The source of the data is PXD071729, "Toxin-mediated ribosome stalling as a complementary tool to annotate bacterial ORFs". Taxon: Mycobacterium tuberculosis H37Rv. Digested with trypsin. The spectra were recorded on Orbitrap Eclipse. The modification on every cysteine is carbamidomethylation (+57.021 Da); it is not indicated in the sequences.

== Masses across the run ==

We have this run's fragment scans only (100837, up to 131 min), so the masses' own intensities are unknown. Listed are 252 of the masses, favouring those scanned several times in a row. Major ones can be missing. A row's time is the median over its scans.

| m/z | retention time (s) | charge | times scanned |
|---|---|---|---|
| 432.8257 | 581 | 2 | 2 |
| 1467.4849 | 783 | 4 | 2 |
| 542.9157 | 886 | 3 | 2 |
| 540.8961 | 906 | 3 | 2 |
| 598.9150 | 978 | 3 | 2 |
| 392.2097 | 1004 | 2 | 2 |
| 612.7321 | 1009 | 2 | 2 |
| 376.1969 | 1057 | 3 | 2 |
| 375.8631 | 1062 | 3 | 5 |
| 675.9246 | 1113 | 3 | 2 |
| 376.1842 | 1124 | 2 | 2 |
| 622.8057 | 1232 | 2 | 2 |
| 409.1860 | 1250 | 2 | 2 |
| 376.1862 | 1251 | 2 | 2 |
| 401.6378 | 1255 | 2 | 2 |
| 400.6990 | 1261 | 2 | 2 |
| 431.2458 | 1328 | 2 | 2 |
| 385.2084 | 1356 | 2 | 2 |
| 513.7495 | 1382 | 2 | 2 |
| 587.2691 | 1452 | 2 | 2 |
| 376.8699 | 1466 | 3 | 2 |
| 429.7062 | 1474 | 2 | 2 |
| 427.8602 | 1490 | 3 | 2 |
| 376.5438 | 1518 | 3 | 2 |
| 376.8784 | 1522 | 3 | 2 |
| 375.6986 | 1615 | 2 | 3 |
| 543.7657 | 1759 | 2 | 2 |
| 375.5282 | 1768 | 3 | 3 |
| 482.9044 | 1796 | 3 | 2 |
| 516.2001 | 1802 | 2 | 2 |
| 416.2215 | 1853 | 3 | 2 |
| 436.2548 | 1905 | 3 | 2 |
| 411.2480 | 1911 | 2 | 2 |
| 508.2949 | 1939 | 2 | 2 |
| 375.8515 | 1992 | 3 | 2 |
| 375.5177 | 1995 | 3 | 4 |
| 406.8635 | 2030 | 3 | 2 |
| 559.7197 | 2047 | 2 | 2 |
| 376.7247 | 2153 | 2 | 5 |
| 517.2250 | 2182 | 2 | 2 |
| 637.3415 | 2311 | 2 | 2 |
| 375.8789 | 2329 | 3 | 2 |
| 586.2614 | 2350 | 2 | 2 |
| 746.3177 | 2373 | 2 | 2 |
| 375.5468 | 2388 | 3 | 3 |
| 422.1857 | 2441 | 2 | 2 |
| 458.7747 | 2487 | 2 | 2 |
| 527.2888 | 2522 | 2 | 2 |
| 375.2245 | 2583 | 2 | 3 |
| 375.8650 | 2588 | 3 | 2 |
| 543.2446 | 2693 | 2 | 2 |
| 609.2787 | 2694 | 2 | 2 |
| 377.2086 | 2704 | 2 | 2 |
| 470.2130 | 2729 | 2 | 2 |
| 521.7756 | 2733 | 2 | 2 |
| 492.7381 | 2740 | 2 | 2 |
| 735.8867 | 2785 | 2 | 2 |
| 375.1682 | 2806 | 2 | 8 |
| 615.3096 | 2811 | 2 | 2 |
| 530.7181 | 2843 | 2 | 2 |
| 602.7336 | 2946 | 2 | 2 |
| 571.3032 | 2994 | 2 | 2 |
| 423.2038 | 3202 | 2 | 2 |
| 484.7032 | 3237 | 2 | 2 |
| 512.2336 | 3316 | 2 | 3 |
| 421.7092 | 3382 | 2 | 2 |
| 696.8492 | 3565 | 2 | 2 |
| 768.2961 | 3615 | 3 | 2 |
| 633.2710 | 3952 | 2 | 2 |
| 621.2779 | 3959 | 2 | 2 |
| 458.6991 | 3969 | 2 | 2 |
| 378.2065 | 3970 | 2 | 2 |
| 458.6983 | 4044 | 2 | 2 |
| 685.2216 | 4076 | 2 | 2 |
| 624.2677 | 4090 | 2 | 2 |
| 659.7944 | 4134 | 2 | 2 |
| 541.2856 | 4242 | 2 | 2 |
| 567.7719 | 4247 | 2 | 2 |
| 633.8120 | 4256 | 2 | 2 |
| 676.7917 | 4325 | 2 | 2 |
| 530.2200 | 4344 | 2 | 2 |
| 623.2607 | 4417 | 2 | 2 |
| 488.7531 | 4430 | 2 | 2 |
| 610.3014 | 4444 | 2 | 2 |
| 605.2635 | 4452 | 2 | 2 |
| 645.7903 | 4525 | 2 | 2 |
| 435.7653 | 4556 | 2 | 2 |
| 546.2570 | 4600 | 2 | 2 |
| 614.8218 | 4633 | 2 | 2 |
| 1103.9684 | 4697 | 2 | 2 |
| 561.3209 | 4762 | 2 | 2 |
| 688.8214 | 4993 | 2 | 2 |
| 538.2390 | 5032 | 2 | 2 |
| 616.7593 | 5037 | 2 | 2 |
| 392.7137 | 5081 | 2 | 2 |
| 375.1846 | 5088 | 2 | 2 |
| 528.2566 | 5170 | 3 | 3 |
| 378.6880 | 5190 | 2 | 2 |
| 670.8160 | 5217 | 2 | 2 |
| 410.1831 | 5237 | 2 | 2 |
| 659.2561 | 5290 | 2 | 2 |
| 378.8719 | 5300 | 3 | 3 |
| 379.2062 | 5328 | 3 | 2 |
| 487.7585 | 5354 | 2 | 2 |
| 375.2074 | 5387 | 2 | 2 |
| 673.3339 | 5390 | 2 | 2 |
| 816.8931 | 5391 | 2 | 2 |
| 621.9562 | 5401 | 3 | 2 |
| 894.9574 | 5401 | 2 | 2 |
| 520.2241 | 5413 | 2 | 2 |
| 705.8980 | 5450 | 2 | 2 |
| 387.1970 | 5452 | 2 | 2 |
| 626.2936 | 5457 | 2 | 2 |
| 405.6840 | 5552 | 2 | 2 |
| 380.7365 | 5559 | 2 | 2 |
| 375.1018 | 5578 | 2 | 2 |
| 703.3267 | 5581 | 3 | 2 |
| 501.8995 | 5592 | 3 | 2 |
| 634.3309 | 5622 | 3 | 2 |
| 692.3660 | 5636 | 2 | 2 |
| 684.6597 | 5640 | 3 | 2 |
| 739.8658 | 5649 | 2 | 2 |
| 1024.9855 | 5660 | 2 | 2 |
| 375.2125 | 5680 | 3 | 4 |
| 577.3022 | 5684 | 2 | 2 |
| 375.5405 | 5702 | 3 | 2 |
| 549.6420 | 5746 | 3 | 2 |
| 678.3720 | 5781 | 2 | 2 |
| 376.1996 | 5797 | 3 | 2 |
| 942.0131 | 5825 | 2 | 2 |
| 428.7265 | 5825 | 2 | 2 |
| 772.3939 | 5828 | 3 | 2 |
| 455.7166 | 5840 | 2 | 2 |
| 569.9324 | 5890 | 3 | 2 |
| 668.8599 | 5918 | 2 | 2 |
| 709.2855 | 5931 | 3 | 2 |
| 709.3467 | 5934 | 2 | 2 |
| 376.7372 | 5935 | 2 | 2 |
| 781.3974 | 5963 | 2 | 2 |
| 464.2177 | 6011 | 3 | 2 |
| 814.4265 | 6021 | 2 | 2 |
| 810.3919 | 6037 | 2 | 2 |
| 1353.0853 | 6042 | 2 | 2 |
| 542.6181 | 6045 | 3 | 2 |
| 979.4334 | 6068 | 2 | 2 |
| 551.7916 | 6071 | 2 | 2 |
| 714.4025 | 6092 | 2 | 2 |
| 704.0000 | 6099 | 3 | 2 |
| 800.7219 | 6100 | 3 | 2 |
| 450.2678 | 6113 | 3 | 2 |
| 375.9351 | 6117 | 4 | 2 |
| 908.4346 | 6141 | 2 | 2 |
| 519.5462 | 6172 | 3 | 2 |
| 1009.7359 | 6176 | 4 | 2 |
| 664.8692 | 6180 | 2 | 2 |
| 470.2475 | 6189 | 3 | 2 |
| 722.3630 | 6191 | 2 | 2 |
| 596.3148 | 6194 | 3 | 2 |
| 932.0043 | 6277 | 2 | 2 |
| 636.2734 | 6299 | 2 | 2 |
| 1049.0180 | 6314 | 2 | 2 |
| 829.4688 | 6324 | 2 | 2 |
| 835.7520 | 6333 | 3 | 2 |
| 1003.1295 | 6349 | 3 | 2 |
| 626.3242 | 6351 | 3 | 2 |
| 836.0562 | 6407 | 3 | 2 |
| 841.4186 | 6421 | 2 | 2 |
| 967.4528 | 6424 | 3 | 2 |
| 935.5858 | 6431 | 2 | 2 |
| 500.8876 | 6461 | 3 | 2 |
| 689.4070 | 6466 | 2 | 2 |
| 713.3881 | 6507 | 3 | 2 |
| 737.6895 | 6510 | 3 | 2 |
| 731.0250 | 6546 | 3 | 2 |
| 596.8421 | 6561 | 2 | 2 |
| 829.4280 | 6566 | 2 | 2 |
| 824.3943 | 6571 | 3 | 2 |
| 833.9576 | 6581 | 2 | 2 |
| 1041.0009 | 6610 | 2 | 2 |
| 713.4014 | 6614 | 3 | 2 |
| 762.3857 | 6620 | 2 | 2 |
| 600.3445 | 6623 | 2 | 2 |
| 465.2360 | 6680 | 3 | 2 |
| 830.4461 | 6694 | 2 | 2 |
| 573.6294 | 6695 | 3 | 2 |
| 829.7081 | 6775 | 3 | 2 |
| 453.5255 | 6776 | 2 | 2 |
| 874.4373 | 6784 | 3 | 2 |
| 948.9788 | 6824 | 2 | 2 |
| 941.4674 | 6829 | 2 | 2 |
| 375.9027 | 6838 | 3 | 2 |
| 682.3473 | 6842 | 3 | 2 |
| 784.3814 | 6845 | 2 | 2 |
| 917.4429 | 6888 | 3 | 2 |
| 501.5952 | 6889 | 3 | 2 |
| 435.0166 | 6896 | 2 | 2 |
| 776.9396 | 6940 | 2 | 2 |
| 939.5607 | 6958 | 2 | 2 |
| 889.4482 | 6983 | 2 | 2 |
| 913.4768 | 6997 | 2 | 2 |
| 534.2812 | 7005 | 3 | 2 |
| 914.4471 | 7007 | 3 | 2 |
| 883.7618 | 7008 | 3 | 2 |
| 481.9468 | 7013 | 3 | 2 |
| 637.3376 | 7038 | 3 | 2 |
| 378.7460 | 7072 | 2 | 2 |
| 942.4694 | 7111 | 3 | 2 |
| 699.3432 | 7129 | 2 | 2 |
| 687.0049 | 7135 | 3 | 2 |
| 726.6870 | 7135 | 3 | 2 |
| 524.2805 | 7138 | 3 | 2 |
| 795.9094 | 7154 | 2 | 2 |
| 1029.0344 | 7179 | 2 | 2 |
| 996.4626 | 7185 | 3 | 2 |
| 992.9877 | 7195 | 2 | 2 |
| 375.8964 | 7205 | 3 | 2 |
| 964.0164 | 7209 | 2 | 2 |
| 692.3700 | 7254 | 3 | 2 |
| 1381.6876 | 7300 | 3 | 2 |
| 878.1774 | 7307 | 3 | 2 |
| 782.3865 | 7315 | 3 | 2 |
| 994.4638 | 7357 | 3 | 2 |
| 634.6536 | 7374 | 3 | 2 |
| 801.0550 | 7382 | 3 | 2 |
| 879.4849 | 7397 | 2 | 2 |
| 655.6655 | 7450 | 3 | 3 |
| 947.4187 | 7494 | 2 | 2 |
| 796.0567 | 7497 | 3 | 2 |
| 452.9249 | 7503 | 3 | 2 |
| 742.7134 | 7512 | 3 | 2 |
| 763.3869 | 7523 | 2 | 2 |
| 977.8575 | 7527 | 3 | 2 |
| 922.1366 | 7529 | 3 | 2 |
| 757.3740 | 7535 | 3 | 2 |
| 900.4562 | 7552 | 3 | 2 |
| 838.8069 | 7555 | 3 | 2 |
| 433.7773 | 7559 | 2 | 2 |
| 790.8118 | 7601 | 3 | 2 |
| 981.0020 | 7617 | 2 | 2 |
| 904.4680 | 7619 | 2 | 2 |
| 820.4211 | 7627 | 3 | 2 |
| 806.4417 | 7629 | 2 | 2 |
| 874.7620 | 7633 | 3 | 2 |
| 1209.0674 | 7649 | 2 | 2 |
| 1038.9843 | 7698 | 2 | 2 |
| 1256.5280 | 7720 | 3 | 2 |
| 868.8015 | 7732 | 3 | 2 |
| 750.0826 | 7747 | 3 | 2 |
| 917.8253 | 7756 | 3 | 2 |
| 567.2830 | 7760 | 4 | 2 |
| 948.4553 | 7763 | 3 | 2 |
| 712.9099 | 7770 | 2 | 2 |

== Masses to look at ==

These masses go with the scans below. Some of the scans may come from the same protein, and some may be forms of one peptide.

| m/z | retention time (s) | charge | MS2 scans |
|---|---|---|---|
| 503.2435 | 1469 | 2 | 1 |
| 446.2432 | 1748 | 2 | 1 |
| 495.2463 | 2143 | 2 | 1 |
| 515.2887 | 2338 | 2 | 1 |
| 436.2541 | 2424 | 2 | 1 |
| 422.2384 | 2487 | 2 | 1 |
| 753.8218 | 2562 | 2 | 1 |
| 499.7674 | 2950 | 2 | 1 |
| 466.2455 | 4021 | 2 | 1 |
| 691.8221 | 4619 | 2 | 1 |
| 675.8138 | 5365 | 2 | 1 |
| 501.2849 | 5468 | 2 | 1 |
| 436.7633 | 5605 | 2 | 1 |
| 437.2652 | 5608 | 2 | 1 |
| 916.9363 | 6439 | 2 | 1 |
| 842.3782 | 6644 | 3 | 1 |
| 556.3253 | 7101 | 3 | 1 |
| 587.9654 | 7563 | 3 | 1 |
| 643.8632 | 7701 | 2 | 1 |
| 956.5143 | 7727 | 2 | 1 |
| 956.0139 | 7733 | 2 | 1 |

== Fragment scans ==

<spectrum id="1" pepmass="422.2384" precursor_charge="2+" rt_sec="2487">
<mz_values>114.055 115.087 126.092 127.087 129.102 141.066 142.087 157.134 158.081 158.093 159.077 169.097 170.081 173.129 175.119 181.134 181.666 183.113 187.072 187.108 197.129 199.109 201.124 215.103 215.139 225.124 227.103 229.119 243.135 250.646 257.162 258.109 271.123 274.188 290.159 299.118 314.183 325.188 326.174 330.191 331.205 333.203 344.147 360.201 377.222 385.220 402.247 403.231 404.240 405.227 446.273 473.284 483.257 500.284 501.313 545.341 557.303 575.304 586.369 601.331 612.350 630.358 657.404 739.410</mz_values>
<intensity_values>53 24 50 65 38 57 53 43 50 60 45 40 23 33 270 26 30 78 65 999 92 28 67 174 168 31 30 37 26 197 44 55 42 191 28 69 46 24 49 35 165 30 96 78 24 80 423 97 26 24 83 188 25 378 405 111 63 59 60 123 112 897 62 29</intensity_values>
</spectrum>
Proposed peptide: ADALLANR [0.85]
From: ESX-2 secretion system protein EccA2 (eccA2, P9WPH7)
Assigned peaks: y1-NH3 at 158.09; a2 at 159.08; y1 at 175.12; b2 at 187.07; b3 at 258.11; y3 at 360.20; y4 at 473.28; y5 at 586.37; y6 at 657.40
Likely interfering peptide: DVEVAGVR (2+), giving b2 at 215.10; y2 at 274.19; b3 at 344.15; y4 at 402.25; y5 at 501.31; y6 at 630.36

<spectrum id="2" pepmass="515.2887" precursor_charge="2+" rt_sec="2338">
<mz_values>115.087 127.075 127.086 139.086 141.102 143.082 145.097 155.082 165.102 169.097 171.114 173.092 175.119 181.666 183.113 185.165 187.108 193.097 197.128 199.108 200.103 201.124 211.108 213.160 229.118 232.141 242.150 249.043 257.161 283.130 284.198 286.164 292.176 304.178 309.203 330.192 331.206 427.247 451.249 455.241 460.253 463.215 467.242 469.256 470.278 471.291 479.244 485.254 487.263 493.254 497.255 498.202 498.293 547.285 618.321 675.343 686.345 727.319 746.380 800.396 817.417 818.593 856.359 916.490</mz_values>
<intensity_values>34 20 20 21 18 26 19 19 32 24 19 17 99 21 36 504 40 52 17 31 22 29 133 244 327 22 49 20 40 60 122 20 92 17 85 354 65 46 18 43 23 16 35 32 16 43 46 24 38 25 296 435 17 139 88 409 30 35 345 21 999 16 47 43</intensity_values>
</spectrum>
Proposed peptide: LVAAGASEVGR [0.99]
From: Conserved protein (Rv0801, O06633)
Assigned peaks: int. AA-CO at 115.09; int. AA at 143.08; int. VA at 171.11; y1 at 175.12; a2 at 185.17; int. AAG at 200.10; int. EV-CO at 201.12; int. EV-H2O at 211.11; b2 at 213.16; int. EV at 229.12; y2 at 232.14; int. VAA at 242.15; b3 at 284.20; y3 at 331.21; y4 at 460.25; y5 at 547.29; y6 at 618.32; y7 at 675.34; y8 at 746.38; y9-NH3 at 800.40; y9 at 817.42; y10 at 916.49

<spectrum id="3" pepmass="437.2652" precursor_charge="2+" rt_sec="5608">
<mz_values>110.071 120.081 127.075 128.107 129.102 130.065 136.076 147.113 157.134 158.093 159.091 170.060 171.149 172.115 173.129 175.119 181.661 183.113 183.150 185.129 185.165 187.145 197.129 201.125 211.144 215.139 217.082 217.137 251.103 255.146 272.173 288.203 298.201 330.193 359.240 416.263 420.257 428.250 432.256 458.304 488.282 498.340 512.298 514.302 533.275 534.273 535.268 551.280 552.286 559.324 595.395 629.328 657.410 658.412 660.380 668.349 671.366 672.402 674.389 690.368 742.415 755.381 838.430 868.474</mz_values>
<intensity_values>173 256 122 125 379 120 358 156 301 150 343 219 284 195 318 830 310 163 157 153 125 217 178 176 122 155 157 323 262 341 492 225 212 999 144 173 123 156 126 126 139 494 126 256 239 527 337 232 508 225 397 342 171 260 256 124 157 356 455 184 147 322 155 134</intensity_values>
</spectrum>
Proposed peptide: VTLAEIAR via the M+1 peak [0.99]
From: Uncharacterized HTH-type transcriptional regulator Rv2250c (Rv2250c, P9WMC5)
Assigned peaks: y1-NH3 at 158.09; a2 at 173.13; y1 at 175.12; b2-H2O at 183.11; b2 at 201.13; y3 at 359.24; parent-NH3²⁺ at 428.25; y4 at 488.28; y5 at 559.32; y6 at 672.40

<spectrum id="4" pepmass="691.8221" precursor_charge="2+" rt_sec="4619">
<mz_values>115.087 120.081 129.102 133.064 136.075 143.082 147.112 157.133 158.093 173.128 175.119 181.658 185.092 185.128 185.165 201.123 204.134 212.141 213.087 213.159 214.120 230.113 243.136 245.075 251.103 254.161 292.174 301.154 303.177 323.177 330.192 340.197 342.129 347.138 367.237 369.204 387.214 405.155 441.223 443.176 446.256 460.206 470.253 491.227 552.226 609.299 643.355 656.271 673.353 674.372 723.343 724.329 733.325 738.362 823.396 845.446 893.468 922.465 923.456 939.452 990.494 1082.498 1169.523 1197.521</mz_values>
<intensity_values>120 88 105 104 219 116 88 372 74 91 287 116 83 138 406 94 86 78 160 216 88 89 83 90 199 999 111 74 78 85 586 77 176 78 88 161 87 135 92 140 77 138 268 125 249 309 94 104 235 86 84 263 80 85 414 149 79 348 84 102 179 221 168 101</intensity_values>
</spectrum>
Proposed peptide: AAASCVVDYGVDR [0.99]
From: Uncharacterized HTH-type transcriptional regulator Rv2250c (Rv2250c, P9WMC5)
Assigned peaks: a2 at 115.09; immonium Y at 136.08; b2 at 143.08; y1-NH3 at 158.09; y1 at 175.12; b3 at 214.12; int. AAS at 230.11; b4 at 301.15; int. SCV at 347.14; b5-H2O at 443.18; y5 at 609.30; y6 at 724.33; y7 at 823.40; y8 at 922.47; y9 at 1082.50; y10 at 1169.52

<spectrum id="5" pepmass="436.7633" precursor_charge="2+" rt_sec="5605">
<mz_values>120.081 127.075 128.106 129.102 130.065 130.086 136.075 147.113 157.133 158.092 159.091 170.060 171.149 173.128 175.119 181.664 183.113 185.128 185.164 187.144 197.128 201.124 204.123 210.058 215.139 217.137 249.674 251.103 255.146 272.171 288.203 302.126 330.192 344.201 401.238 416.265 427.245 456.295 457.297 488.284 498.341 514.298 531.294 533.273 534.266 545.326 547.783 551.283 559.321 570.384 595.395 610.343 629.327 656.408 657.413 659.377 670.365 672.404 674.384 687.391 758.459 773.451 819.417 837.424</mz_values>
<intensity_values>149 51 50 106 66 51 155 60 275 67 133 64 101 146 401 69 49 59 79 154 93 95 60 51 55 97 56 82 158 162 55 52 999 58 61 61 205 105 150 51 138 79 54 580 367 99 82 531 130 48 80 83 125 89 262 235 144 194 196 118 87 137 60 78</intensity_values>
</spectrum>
Proposed peptide: VTLAEIAR [0.90]
From: Uncharacterized HTH-type transcriptional regulator Rv2250c (Rv2250c, P9WMC5)
Assigned peaks: y1-NH3 at 158.09; a2 at 173.13; y1 at 175.12; b2-H2O at 183.11; b2 at 201.12; y4 at 488.28; y5 at 559.32; y6 at 672.40; y7 at 773.45

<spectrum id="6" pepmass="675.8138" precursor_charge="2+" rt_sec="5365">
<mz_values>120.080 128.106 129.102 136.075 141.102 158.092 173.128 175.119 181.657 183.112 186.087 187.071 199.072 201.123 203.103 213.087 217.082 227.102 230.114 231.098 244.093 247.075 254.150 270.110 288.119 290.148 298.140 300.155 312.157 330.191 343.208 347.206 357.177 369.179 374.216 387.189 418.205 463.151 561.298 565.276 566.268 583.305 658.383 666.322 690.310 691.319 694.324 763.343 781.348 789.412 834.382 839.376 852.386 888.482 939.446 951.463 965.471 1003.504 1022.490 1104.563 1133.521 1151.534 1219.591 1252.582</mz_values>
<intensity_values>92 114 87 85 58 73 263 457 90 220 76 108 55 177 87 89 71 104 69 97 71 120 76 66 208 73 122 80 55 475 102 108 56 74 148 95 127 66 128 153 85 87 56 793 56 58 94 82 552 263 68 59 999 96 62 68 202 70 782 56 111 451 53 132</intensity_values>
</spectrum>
Proposed peptide: MDTDVLDVDTAR [0.90]
From: UPF0047 protein Rv2556c (Rv2556c, P9WFP9)
Assigned peaks: y1-NH3 at 158.09; y1 at 175.12; b2 at 247.08; y3 at 347.21; b4 at 463.15; y5 at 561.30; y7 at 789.41; y8 at 888.48; y9 at 1003.50; y10 at 1104.56; y11 at 1219.59
Likely interfering peptide: VTEGLADTFGADR (2+), giving b2 at 201.12; y2 at 290.15; b4 at 387.19; y4 at 418.21; y5 at 565.28; y6 at 666.32; y7 at 781.35; y8 at 852.39; y9 at 965.47; y10 at 1022.49; y11 at 1151.53; y12 at 1252.58

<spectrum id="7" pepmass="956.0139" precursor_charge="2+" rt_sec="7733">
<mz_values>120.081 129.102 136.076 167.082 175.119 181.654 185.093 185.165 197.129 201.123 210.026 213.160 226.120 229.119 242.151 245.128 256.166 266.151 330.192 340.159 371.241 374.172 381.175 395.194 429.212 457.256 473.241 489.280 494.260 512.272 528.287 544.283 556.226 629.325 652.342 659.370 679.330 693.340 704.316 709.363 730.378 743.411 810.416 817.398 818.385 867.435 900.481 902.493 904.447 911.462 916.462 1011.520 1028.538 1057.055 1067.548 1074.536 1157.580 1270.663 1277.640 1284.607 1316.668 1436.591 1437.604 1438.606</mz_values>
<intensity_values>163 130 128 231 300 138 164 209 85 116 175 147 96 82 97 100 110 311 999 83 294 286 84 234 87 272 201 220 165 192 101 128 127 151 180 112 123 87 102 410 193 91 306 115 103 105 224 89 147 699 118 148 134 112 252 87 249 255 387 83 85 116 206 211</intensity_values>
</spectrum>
Proposed peptide: LVEWLLEQGITPDEIR [0.99]
From: pH-sensitive adenylate cyclase Rv1264 (Rv1264, P9WMU9)
Assigned peaks: y1 at 175.12; a2 at 185.17; b2 at 213.16; b4 at 528.29; y5 at 629.33; y6 at 730.38; y8 at 900.48; y9-NH3 at 1011.52; y9 at 1028.54; y10 at 1157.58; y11 at 1270.66

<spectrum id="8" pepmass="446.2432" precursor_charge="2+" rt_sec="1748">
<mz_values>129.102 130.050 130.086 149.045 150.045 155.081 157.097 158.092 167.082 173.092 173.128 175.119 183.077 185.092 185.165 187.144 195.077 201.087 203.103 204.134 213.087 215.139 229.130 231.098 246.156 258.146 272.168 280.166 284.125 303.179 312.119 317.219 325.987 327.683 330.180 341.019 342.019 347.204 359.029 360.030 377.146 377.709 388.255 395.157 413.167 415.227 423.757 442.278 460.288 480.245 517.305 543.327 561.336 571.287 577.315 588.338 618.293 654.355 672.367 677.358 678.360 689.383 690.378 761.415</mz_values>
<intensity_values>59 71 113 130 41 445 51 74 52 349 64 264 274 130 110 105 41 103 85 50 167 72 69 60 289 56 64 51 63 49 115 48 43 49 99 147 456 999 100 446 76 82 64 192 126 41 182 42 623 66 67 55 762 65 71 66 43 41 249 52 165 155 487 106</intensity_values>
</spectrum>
Proposed peptide: TTTAEALGK [0.90]
From: ESX-2 secretion system protein EccA2 (eccA2, P9WPH7)
Assigned peaks: y1-H2O at 129.10; y1-NH3 at 130.09; b2-H2O at 185.09; b2 at 203.10; y2 at 204.13; y3 at 317.22; y4 at 388.26; y6 at 588.34; y7 at 689.38
Likely interfering peptide: EAETLTAR (2+), giving y1 at 175.12; b2 at 201.09; y2 at 246.16; y3 at 347.20; y4 at 460.29; y5 at 561.34; y6 at 690.38; y7 at 761.42

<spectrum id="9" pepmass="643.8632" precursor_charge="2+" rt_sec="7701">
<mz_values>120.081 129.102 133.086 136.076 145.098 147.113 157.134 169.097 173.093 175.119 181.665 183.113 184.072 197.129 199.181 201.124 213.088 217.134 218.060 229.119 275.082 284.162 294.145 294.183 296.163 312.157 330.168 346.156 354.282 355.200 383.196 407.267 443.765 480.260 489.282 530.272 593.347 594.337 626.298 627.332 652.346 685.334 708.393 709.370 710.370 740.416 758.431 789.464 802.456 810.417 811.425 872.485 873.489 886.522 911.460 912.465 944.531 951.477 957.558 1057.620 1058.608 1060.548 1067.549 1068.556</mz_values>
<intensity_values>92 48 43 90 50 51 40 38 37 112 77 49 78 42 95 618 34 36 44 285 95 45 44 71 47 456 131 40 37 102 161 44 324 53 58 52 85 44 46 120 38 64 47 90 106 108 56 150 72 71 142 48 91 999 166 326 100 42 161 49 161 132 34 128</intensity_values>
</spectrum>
Proposed peptide: DLTAPPVWFIK [0.98]
From: pH-sensitive adenylate cyclase Rv1264 (Rv1264, P9WMU9)
Assigned peaks: immonium F at 120.08; y1-H2O at 129.10; int. TA-CO at 145.10; y1 at 147.11; int. AP at 169.10; int. TA at 173.09; int. PV at 197.13; a2 at 201.12; b2 at 229.12; int. PPV at 294.18; b3-H2O at 312.16; b3 at 330.17; b4-H2O at 383.20; y3 at 407.27; y7²⁺ at 443.77; int. PPVW at 480.26; y4 at 593.35; int. PPVWF at 627.33; int. PPVWFI at 740.42; y6 at 789.46; y7 at 886.52; y8 at 957.56; y9 at 1058.61

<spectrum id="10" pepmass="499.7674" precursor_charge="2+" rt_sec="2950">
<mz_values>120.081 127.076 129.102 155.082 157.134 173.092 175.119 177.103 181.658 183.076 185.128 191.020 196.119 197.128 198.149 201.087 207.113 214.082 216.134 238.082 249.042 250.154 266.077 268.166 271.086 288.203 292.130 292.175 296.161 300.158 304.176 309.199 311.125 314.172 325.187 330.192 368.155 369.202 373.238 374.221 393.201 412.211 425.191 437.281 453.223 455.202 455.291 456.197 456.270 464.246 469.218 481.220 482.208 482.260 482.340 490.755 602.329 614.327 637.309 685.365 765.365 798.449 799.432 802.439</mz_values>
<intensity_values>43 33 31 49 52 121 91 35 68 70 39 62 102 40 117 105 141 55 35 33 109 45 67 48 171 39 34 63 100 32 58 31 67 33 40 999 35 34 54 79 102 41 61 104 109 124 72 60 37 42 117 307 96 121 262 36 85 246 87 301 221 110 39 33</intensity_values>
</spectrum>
Proposed peptide: EALADPNLR [0.99]
From: ESX-2 secretion system protein EccA2 (eccA2, P9WPH7)
Assigned peaks: a2 at 173.09; y1 at 175.12; b2-H2O at 183.08; b2 at 201.09; y4²⁺ at 250.15; y2 at 288.20; b3-H2O at 296.16; int. LAD at 300.16; b3 at 314.17; int. PNL at 325.19; y5 at 614.33; y6 at 685.37; y7 at 798.45

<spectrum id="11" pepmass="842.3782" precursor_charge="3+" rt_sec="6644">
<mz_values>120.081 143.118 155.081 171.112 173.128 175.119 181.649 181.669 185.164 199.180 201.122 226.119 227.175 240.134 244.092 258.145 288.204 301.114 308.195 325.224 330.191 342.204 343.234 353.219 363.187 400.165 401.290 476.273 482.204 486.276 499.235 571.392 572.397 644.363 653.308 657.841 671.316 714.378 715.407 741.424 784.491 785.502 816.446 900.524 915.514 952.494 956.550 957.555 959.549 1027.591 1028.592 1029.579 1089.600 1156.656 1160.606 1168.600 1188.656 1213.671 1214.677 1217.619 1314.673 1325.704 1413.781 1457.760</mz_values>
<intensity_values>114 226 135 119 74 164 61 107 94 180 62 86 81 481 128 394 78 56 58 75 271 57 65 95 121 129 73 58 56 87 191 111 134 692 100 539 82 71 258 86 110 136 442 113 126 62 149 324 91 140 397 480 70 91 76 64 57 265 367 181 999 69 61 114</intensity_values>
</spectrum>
Proposed peptide: none found
Seems to contain ions of: LLDQGQAGDNVGLLLR (2+), giving y1 at 175.12; b2 at 227.18; y2 at 288.20; b3 at 342.20; y3 at 401.29; y5 at 571.39; y9 at 956.55; y10 at 1027.59

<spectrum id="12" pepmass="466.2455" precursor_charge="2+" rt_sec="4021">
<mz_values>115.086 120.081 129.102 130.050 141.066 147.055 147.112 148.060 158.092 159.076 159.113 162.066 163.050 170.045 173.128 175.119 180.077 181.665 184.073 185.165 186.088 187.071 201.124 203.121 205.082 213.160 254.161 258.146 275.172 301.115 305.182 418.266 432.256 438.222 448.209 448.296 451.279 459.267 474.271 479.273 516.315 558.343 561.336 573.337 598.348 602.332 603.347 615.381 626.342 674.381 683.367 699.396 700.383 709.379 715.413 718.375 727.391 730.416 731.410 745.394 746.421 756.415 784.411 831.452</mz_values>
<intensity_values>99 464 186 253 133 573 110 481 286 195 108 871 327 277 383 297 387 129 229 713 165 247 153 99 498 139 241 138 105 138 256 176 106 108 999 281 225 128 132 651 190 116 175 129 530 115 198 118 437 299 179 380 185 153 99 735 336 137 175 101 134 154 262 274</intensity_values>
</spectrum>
Proposed peptide: GLSQEELR [0.40]
From: ESX conserved component EccC2. ESX-2 type VII secretion system protein. Possible membrane protein (eccC2, O05450), if the peptide is right
Assigned peaks: y1-NH3 at 158.09; y1 at 175.12; b3 at 258.15
Likely interfering peptide: RPPQFTGE (2+), giving y1 at 148.06; y2 at 205.08; b2 at 254.16; b4 at 479.27; b5 at 626.34; b6 at 727.39; b7 at 784.41

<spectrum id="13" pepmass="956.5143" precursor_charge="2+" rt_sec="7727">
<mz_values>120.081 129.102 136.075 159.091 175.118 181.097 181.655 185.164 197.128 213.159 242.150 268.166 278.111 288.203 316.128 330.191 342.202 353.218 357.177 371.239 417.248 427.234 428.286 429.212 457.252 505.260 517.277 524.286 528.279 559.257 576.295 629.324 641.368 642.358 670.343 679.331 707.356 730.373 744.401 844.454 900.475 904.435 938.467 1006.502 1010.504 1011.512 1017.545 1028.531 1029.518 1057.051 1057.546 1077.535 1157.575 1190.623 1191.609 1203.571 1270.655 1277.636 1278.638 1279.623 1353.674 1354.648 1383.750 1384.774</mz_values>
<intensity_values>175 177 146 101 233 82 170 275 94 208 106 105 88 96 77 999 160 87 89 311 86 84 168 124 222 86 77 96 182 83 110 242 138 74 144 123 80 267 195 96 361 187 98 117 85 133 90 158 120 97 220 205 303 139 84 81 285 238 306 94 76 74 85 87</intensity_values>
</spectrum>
Proposed peptide: LVEWLLEQGITPDEIR via the M+1 peak [0.99]
From: pH-sensitive adenylate cyclase Rv1264 (Rv1264, P9WMU9)
Assigned peaks: immonium W at 159.09; y1 at 175.12; a2 at 185.16; b2 at 213.16; y2 at 288.20; b3 at 342.20; y3 at 417.25; int. EWL at 429.21; b4 at 528.28; y5 at 629.32; b5 at 641.37; y6 at 730.37; y8 at 900.48; y9-NH3 at 1011.51; y9 at 1028.53; y10 at 1157.58; y11 at 1270.66; y12 at 1383.75

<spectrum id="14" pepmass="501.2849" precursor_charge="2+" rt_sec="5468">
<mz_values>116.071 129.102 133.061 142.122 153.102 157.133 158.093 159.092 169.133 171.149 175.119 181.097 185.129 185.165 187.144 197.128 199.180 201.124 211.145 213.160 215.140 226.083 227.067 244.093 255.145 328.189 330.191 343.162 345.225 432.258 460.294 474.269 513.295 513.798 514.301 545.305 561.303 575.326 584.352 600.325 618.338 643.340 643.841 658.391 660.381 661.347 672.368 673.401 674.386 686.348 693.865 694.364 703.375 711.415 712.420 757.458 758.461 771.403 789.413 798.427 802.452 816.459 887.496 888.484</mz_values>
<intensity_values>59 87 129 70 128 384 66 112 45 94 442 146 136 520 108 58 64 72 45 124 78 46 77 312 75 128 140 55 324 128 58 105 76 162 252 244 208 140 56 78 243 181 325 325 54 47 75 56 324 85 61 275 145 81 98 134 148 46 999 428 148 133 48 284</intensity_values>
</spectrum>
Proposed peptide: IVDLTDAVR [0.99]
From: UPF0047 protein Rv2556c (Rv2556c, P9WFP9) (or a close relative)
Assigned peaks: y1-NH3 at 158.09; y1 at 175.12; a2 at 185.17; b2 at 213.16; b3 at 328.19; y3 at 345.23; y5 at 561.30; y6 at 674.39; y7-H2O at 771.40; y7 at 789.41; y8 at 888.48
Likely interfering peptide: DQVLAALDR (2+), giving b2 at 244.09; b3 at 343.16; y4 at 474.27; y5 at 545.31; y6 at 658.39; y7 at 757.46

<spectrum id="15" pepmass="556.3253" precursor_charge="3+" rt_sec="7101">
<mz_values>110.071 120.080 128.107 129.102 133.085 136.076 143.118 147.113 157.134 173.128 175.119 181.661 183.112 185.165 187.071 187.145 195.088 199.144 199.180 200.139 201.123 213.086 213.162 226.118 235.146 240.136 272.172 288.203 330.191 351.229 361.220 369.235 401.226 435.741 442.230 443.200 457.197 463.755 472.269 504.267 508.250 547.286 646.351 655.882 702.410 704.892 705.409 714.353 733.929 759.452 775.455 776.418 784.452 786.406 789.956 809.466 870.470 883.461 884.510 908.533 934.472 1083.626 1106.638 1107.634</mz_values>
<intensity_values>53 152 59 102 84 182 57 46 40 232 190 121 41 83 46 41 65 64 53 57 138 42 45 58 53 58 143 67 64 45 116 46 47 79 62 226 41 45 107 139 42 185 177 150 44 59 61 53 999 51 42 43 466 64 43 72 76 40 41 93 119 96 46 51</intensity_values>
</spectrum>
Proposed peptide: VTGVARPGAVLVADSVR [0.99]
From: pH-sensitive adenylate cyclase Rv1264 (Rv1264, P9WMU9)
Assigned peaks: a2 at 173.13; y1 at 175.12; b2-H2O at 183.11; int. VL-CO at 185.17; int. AD at 187.07; b2 at 201.12; int. VL at 213.16; int. PGA at 226.12; b3-H2O at 240.14; y3 at 361.22; y5 at 547.29; y6 at 646.35; y13²⁺ at 655.88; y14²⁺ at 705.41; y15²⁺ at 733.93; y16-H2O²⁺ at 775.46; y16²⁺ at 784.45; b9 at 809.47; b10 at 908.53; y11 at 1083.63

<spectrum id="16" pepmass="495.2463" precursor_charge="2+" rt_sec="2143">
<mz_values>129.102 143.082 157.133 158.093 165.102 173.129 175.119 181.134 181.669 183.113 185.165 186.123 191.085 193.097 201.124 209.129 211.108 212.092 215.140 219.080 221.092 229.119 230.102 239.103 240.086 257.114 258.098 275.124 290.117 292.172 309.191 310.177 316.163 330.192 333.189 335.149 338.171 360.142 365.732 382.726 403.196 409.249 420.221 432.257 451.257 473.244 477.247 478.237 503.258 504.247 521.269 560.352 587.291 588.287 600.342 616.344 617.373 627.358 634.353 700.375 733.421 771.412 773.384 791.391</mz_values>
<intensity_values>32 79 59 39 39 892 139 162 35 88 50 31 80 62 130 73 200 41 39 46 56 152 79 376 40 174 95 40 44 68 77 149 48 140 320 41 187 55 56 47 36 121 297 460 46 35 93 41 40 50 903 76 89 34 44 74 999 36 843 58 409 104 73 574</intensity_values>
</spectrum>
Proposed peptide: SMAINGSGPR [0.90]
From: L-asparagine permease 2 (ansP2, P9WQM7)
Assigned peaks: y1-NH3 at 158.09; y1 at 175.12; a2 at 191.09; b2 at 219.08; b3 at 290.12; y5 at 473.24; y6 at 587.29; y7 at 700.38; y8 at 771.41

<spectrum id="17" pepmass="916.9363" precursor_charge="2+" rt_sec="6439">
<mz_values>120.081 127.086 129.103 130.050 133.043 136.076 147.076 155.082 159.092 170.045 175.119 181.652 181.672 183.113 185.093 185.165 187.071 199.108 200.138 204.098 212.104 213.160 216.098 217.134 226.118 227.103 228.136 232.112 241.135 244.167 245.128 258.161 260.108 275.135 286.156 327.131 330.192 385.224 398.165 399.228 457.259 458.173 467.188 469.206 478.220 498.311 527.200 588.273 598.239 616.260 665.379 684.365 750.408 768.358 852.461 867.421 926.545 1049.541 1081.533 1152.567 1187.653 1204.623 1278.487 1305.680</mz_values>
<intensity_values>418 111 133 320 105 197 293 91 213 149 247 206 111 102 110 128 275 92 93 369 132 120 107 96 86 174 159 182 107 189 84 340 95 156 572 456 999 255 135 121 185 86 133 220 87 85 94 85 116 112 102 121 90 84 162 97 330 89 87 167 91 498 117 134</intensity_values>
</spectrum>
Proposed peptide: WVVLADPEGNAFCVAGQ [0.99]
From: Conserved protein (Rv0801, O06633)
Assigned peaks: immonium F at 120.08; y1-NH3 at 130.05; immonium C(cam) at 133.04; y1 at 147.08; immonium W at 159.09; y2-NH3 at 187.07; y2 at 204.10; int. VAG at 228.14; a2 at 258.16; y3 at 275.14; b2 at 286.16; b3 at 385.22; int. PEGN at 398.17; int. PEGNA at 469.21; b4 at 498.31; b6 at 684.37; b10 at 1081.53; b11 at 1152.57

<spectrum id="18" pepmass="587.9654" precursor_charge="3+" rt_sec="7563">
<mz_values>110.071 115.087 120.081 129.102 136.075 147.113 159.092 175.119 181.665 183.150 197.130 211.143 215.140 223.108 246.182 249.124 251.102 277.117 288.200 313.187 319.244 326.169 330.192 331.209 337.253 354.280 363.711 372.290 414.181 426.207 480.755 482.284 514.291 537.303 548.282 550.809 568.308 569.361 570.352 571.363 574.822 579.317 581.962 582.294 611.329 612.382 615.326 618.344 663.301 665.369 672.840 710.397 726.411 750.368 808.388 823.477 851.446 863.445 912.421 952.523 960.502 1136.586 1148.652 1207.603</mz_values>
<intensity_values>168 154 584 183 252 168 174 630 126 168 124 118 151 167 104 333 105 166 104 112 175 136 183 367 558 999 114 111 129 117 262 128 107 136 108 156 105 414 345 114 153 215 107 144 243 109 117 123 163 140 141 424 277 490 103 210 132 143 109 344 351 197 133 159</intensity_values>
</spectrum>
Proposed peptide: FESYSPVEIVEIGHR [0.99]
From: ESX-2 secretion system protein EccA2 (eccA2, P9WPH7)
Assigned peaks: immonium H at 110.07; immonium F at 120.08; immonium Y at 136.08; y1 at 175.12; a2 at 249.12; b2 at 277.12; int. PVE at 326.17; y4 at 482.28; y10²⁺ at 574.82; parent-H2O³⁺ at 581.96; parent-NH3³⁺ at 582.29; y5 at 611.33; y11²⁺ at 618.34; y6 at 710.40; y7 at 823.48; y8 at 952.52; y10 at 1148.65

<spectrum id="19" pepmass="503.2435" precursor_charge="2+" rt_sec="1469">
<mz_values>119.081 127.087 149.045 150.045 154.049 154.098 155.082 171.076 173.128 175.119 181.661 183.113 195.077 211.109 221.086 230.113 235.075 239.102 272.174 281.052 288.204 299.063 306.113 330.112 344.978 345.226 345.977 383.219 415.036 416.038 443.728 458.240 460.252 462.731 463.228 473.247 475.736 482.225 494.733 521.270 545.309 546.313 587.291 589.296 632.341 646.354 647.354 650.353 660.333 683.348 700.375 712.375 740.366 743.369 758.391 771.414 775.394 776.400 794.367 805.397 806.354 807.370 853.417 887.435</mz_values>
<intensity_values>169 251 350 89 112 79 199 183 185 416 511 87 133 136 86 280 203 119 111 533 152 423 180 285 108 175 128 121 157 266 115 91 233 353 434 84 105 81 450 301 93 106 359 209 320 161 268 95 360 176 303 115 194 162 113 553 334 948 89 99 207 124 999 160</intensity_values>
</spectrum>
Relative to scan 16, the neutral mass is about 15.99 Da heavier. Shared peaks include scan 16's y1, y5, y6, y7 and y8. Moved by the same mass: scan 16's b2 to 235.08, b3 to 306.11.
Proposed peptide: SM(ox)AINGSGPR [0.99]
From: L-asparagine permease 2 (ansP2, P9WQM7)
Assigned peaks: b2-CH4SO at 171.08; y1 at 175.12; b2 at 235.08; y2 at 272.17; b3 at 306.11; y5 at 473.25; parent-NH3²⁺ at 494.73; y6 at 587.29; y7-NH3 at 683.35; y7 at 700.38; y8 at 771.41

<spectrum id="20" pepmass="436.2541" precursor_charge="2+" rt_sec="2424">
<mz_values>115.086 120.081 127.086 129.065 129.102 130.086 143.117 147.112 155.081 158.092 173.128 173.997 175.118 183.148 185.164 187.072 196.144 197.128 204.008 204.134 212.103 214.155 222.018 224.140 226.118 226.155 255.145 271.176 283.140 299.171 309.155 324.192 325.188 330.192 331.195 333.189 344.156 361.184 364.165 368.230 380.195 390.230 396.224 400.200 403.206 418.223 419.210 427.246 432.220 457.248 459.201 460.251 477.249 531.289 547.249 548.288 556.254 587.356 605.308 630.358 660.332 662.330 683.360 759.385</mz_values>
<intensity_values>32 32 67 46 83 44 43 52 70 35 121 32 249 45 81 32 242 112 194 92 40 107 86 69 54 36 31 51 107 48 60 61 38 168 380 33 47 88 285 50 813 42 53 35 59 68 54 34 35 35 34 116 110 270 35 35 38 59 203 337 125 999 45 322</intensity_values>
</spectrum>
Proposed peptide: QIVAVADR [0.99]
From: Uncharacterized HTH-type transcriptional regulator Rv2250c (Rv2250c, P9WMC5)
Assigned peaks: y1-NH3 at 158.09; y1 at 175.12; a2 at 214.16; b2-H2O at 224.14; b3-NH3 at 324.19; y3-NH3 at 344.16; y3 at 361.18; parent-H2O²⁺ at 427.25; y4 at 460.25; y5 at 531.29; y6 at 630.36

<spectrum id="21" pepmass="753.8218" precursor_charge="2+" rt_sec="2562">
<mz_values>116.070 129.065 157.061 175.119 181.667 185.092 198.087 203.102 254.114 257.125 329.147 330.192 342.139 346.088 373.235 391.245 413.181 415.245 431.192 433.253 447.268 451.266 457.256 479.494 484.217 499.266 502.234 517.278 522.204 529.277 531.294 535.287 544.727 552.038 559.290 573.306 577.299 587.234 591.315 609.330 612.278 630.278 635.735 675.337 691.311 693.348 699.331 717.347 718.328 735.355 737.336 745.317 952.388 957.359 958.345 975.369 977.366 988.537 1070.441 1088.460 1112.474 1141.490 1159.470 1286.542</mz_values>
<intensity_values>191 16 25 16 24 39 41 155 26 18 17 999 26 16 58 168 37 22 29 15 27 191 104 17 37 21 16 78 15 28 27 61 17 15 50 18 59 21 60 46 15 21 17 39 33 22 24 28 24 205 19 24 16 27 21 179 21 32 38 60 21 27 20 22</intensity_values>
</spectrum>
Proposed peptide: TGSGGAAQDDDLAGSSP via the M+1 peak [0.99]
From: pH-sensitive adenylate cyclase Rv1264 (Rv1264, P9WMU9)
Assigned peaks: y1 at 116.07; y2-H2O at 185.09; y2 at 203.10; int. GGAA at 257.13; y4-H2O at 329.15; b5-H2O at 342.14; int. DDD at 346.09; b6-H2O at 413.18; b6 at 431.19; b7-H2O at 484.22; b7 at 502.23; b8-H2O at 612.28; b8 at 630.28; b9 at 745.32; b11-H2O at 957.36; b11-NH3 at 958.35; b11 at 975.37; b12-H2O at 1070.44; b12 at 1088.46; b13-H2O at 1141.49; b13 at 1159.47

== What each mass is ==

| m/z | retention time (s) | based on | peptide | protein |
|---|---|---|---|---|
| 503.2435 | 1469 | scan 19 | SM(ox)AINGSGPR | ansP2 |
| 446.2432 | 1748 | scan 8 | TTTAEALGK | eccA2 |
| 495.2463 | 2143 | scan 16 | SMAINGSGPR | ansP2 |
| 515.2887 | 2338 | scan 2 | LVAAGASEVGR | Conserved protein (O06633) |
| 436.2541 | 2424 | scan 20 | QIVAVADR | Rv2250c |
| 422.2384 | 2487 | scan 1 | ADALLANR | eccA2 |
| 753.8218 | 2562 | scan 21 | TGSGGAAQDDDLAGSSP via the M+1 peak | Rv1264 |
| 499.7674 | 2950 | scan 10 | EALADPNLR | eccA2 |
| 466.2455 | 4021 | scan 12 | GLSQEELR (only a guess) | eccC2, if the peptide is right |
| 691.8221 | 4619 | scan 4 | AAASCVVDYGVDR | Rv2250c |
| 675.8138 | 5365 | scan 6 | MDTDVLDVDTAR | Rv2556c |
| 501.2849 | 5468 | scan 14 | IVDLTDAVR | Rv2556c (or a close relative) |
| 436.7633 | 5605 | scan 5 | VTLAEIAR | Rv2250c |
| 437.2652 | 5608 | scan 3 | VTLAEIAR via the M+1 peak | Rv2250c |
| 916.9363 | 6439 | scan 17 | WVVLADPEGNAFCVAGQ | Conserved protein (O06633) |
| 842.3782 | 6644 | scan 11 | unassigned | - |
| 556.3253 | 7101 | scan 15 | VTGVARPGAVLVADSVR | Rv1264 |
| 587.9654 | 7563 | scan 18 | FESYSPVEIVEIGHR | eccA2 |
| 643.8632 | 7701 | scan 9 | DLTAPPVWFIK | Rv1264 |
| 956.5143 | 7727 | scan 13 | LVEWLLEQGITPDEIR via the M+1 peak | Rv1264 |
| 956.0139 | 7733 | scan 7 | LVEWLLEQGITPDEIR | Rv1264 |

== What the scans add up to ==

- Scans 1, 8, 10 and 18: 4 peptides of ESX-2 secretion system protein EccA2 (eccA2, P9WPH7). These scans cover residues 123-130, 274-282, 380-388 and 503-517 of its 619 residues.
- Scans 2 and 17: 2 peptides of Conserved protein (Rv0801, O06633). These scans cover residues 80-90 and 99-115 of its 115 residues.
- Scans 3, 4, 5 and 20: 3 peptides of Uncharacterized HTH-type transcriptional regulator Rv2250c (Rv2250c, P9WMC5). These scans cover residues 18-38 and 86-93 of its 189 residues.
- Scans 6 and 14: 2 peptides of UPF0047 protein Rv2556c (Rv2556c, P9WFP9). These scans cover residues 1-12 and 15-23 of its 133 residues. 1 of the peptides could also come from a close relative.
- Scans 7, 9, 13, 15 and 21: 4 peptides of pH-sensitive adenylate cyclase Rv1264 (Rv1264, P9WMU9). These scans cover residues 31-46, 251-261, 324-340 and 381-397 of its 397 residues.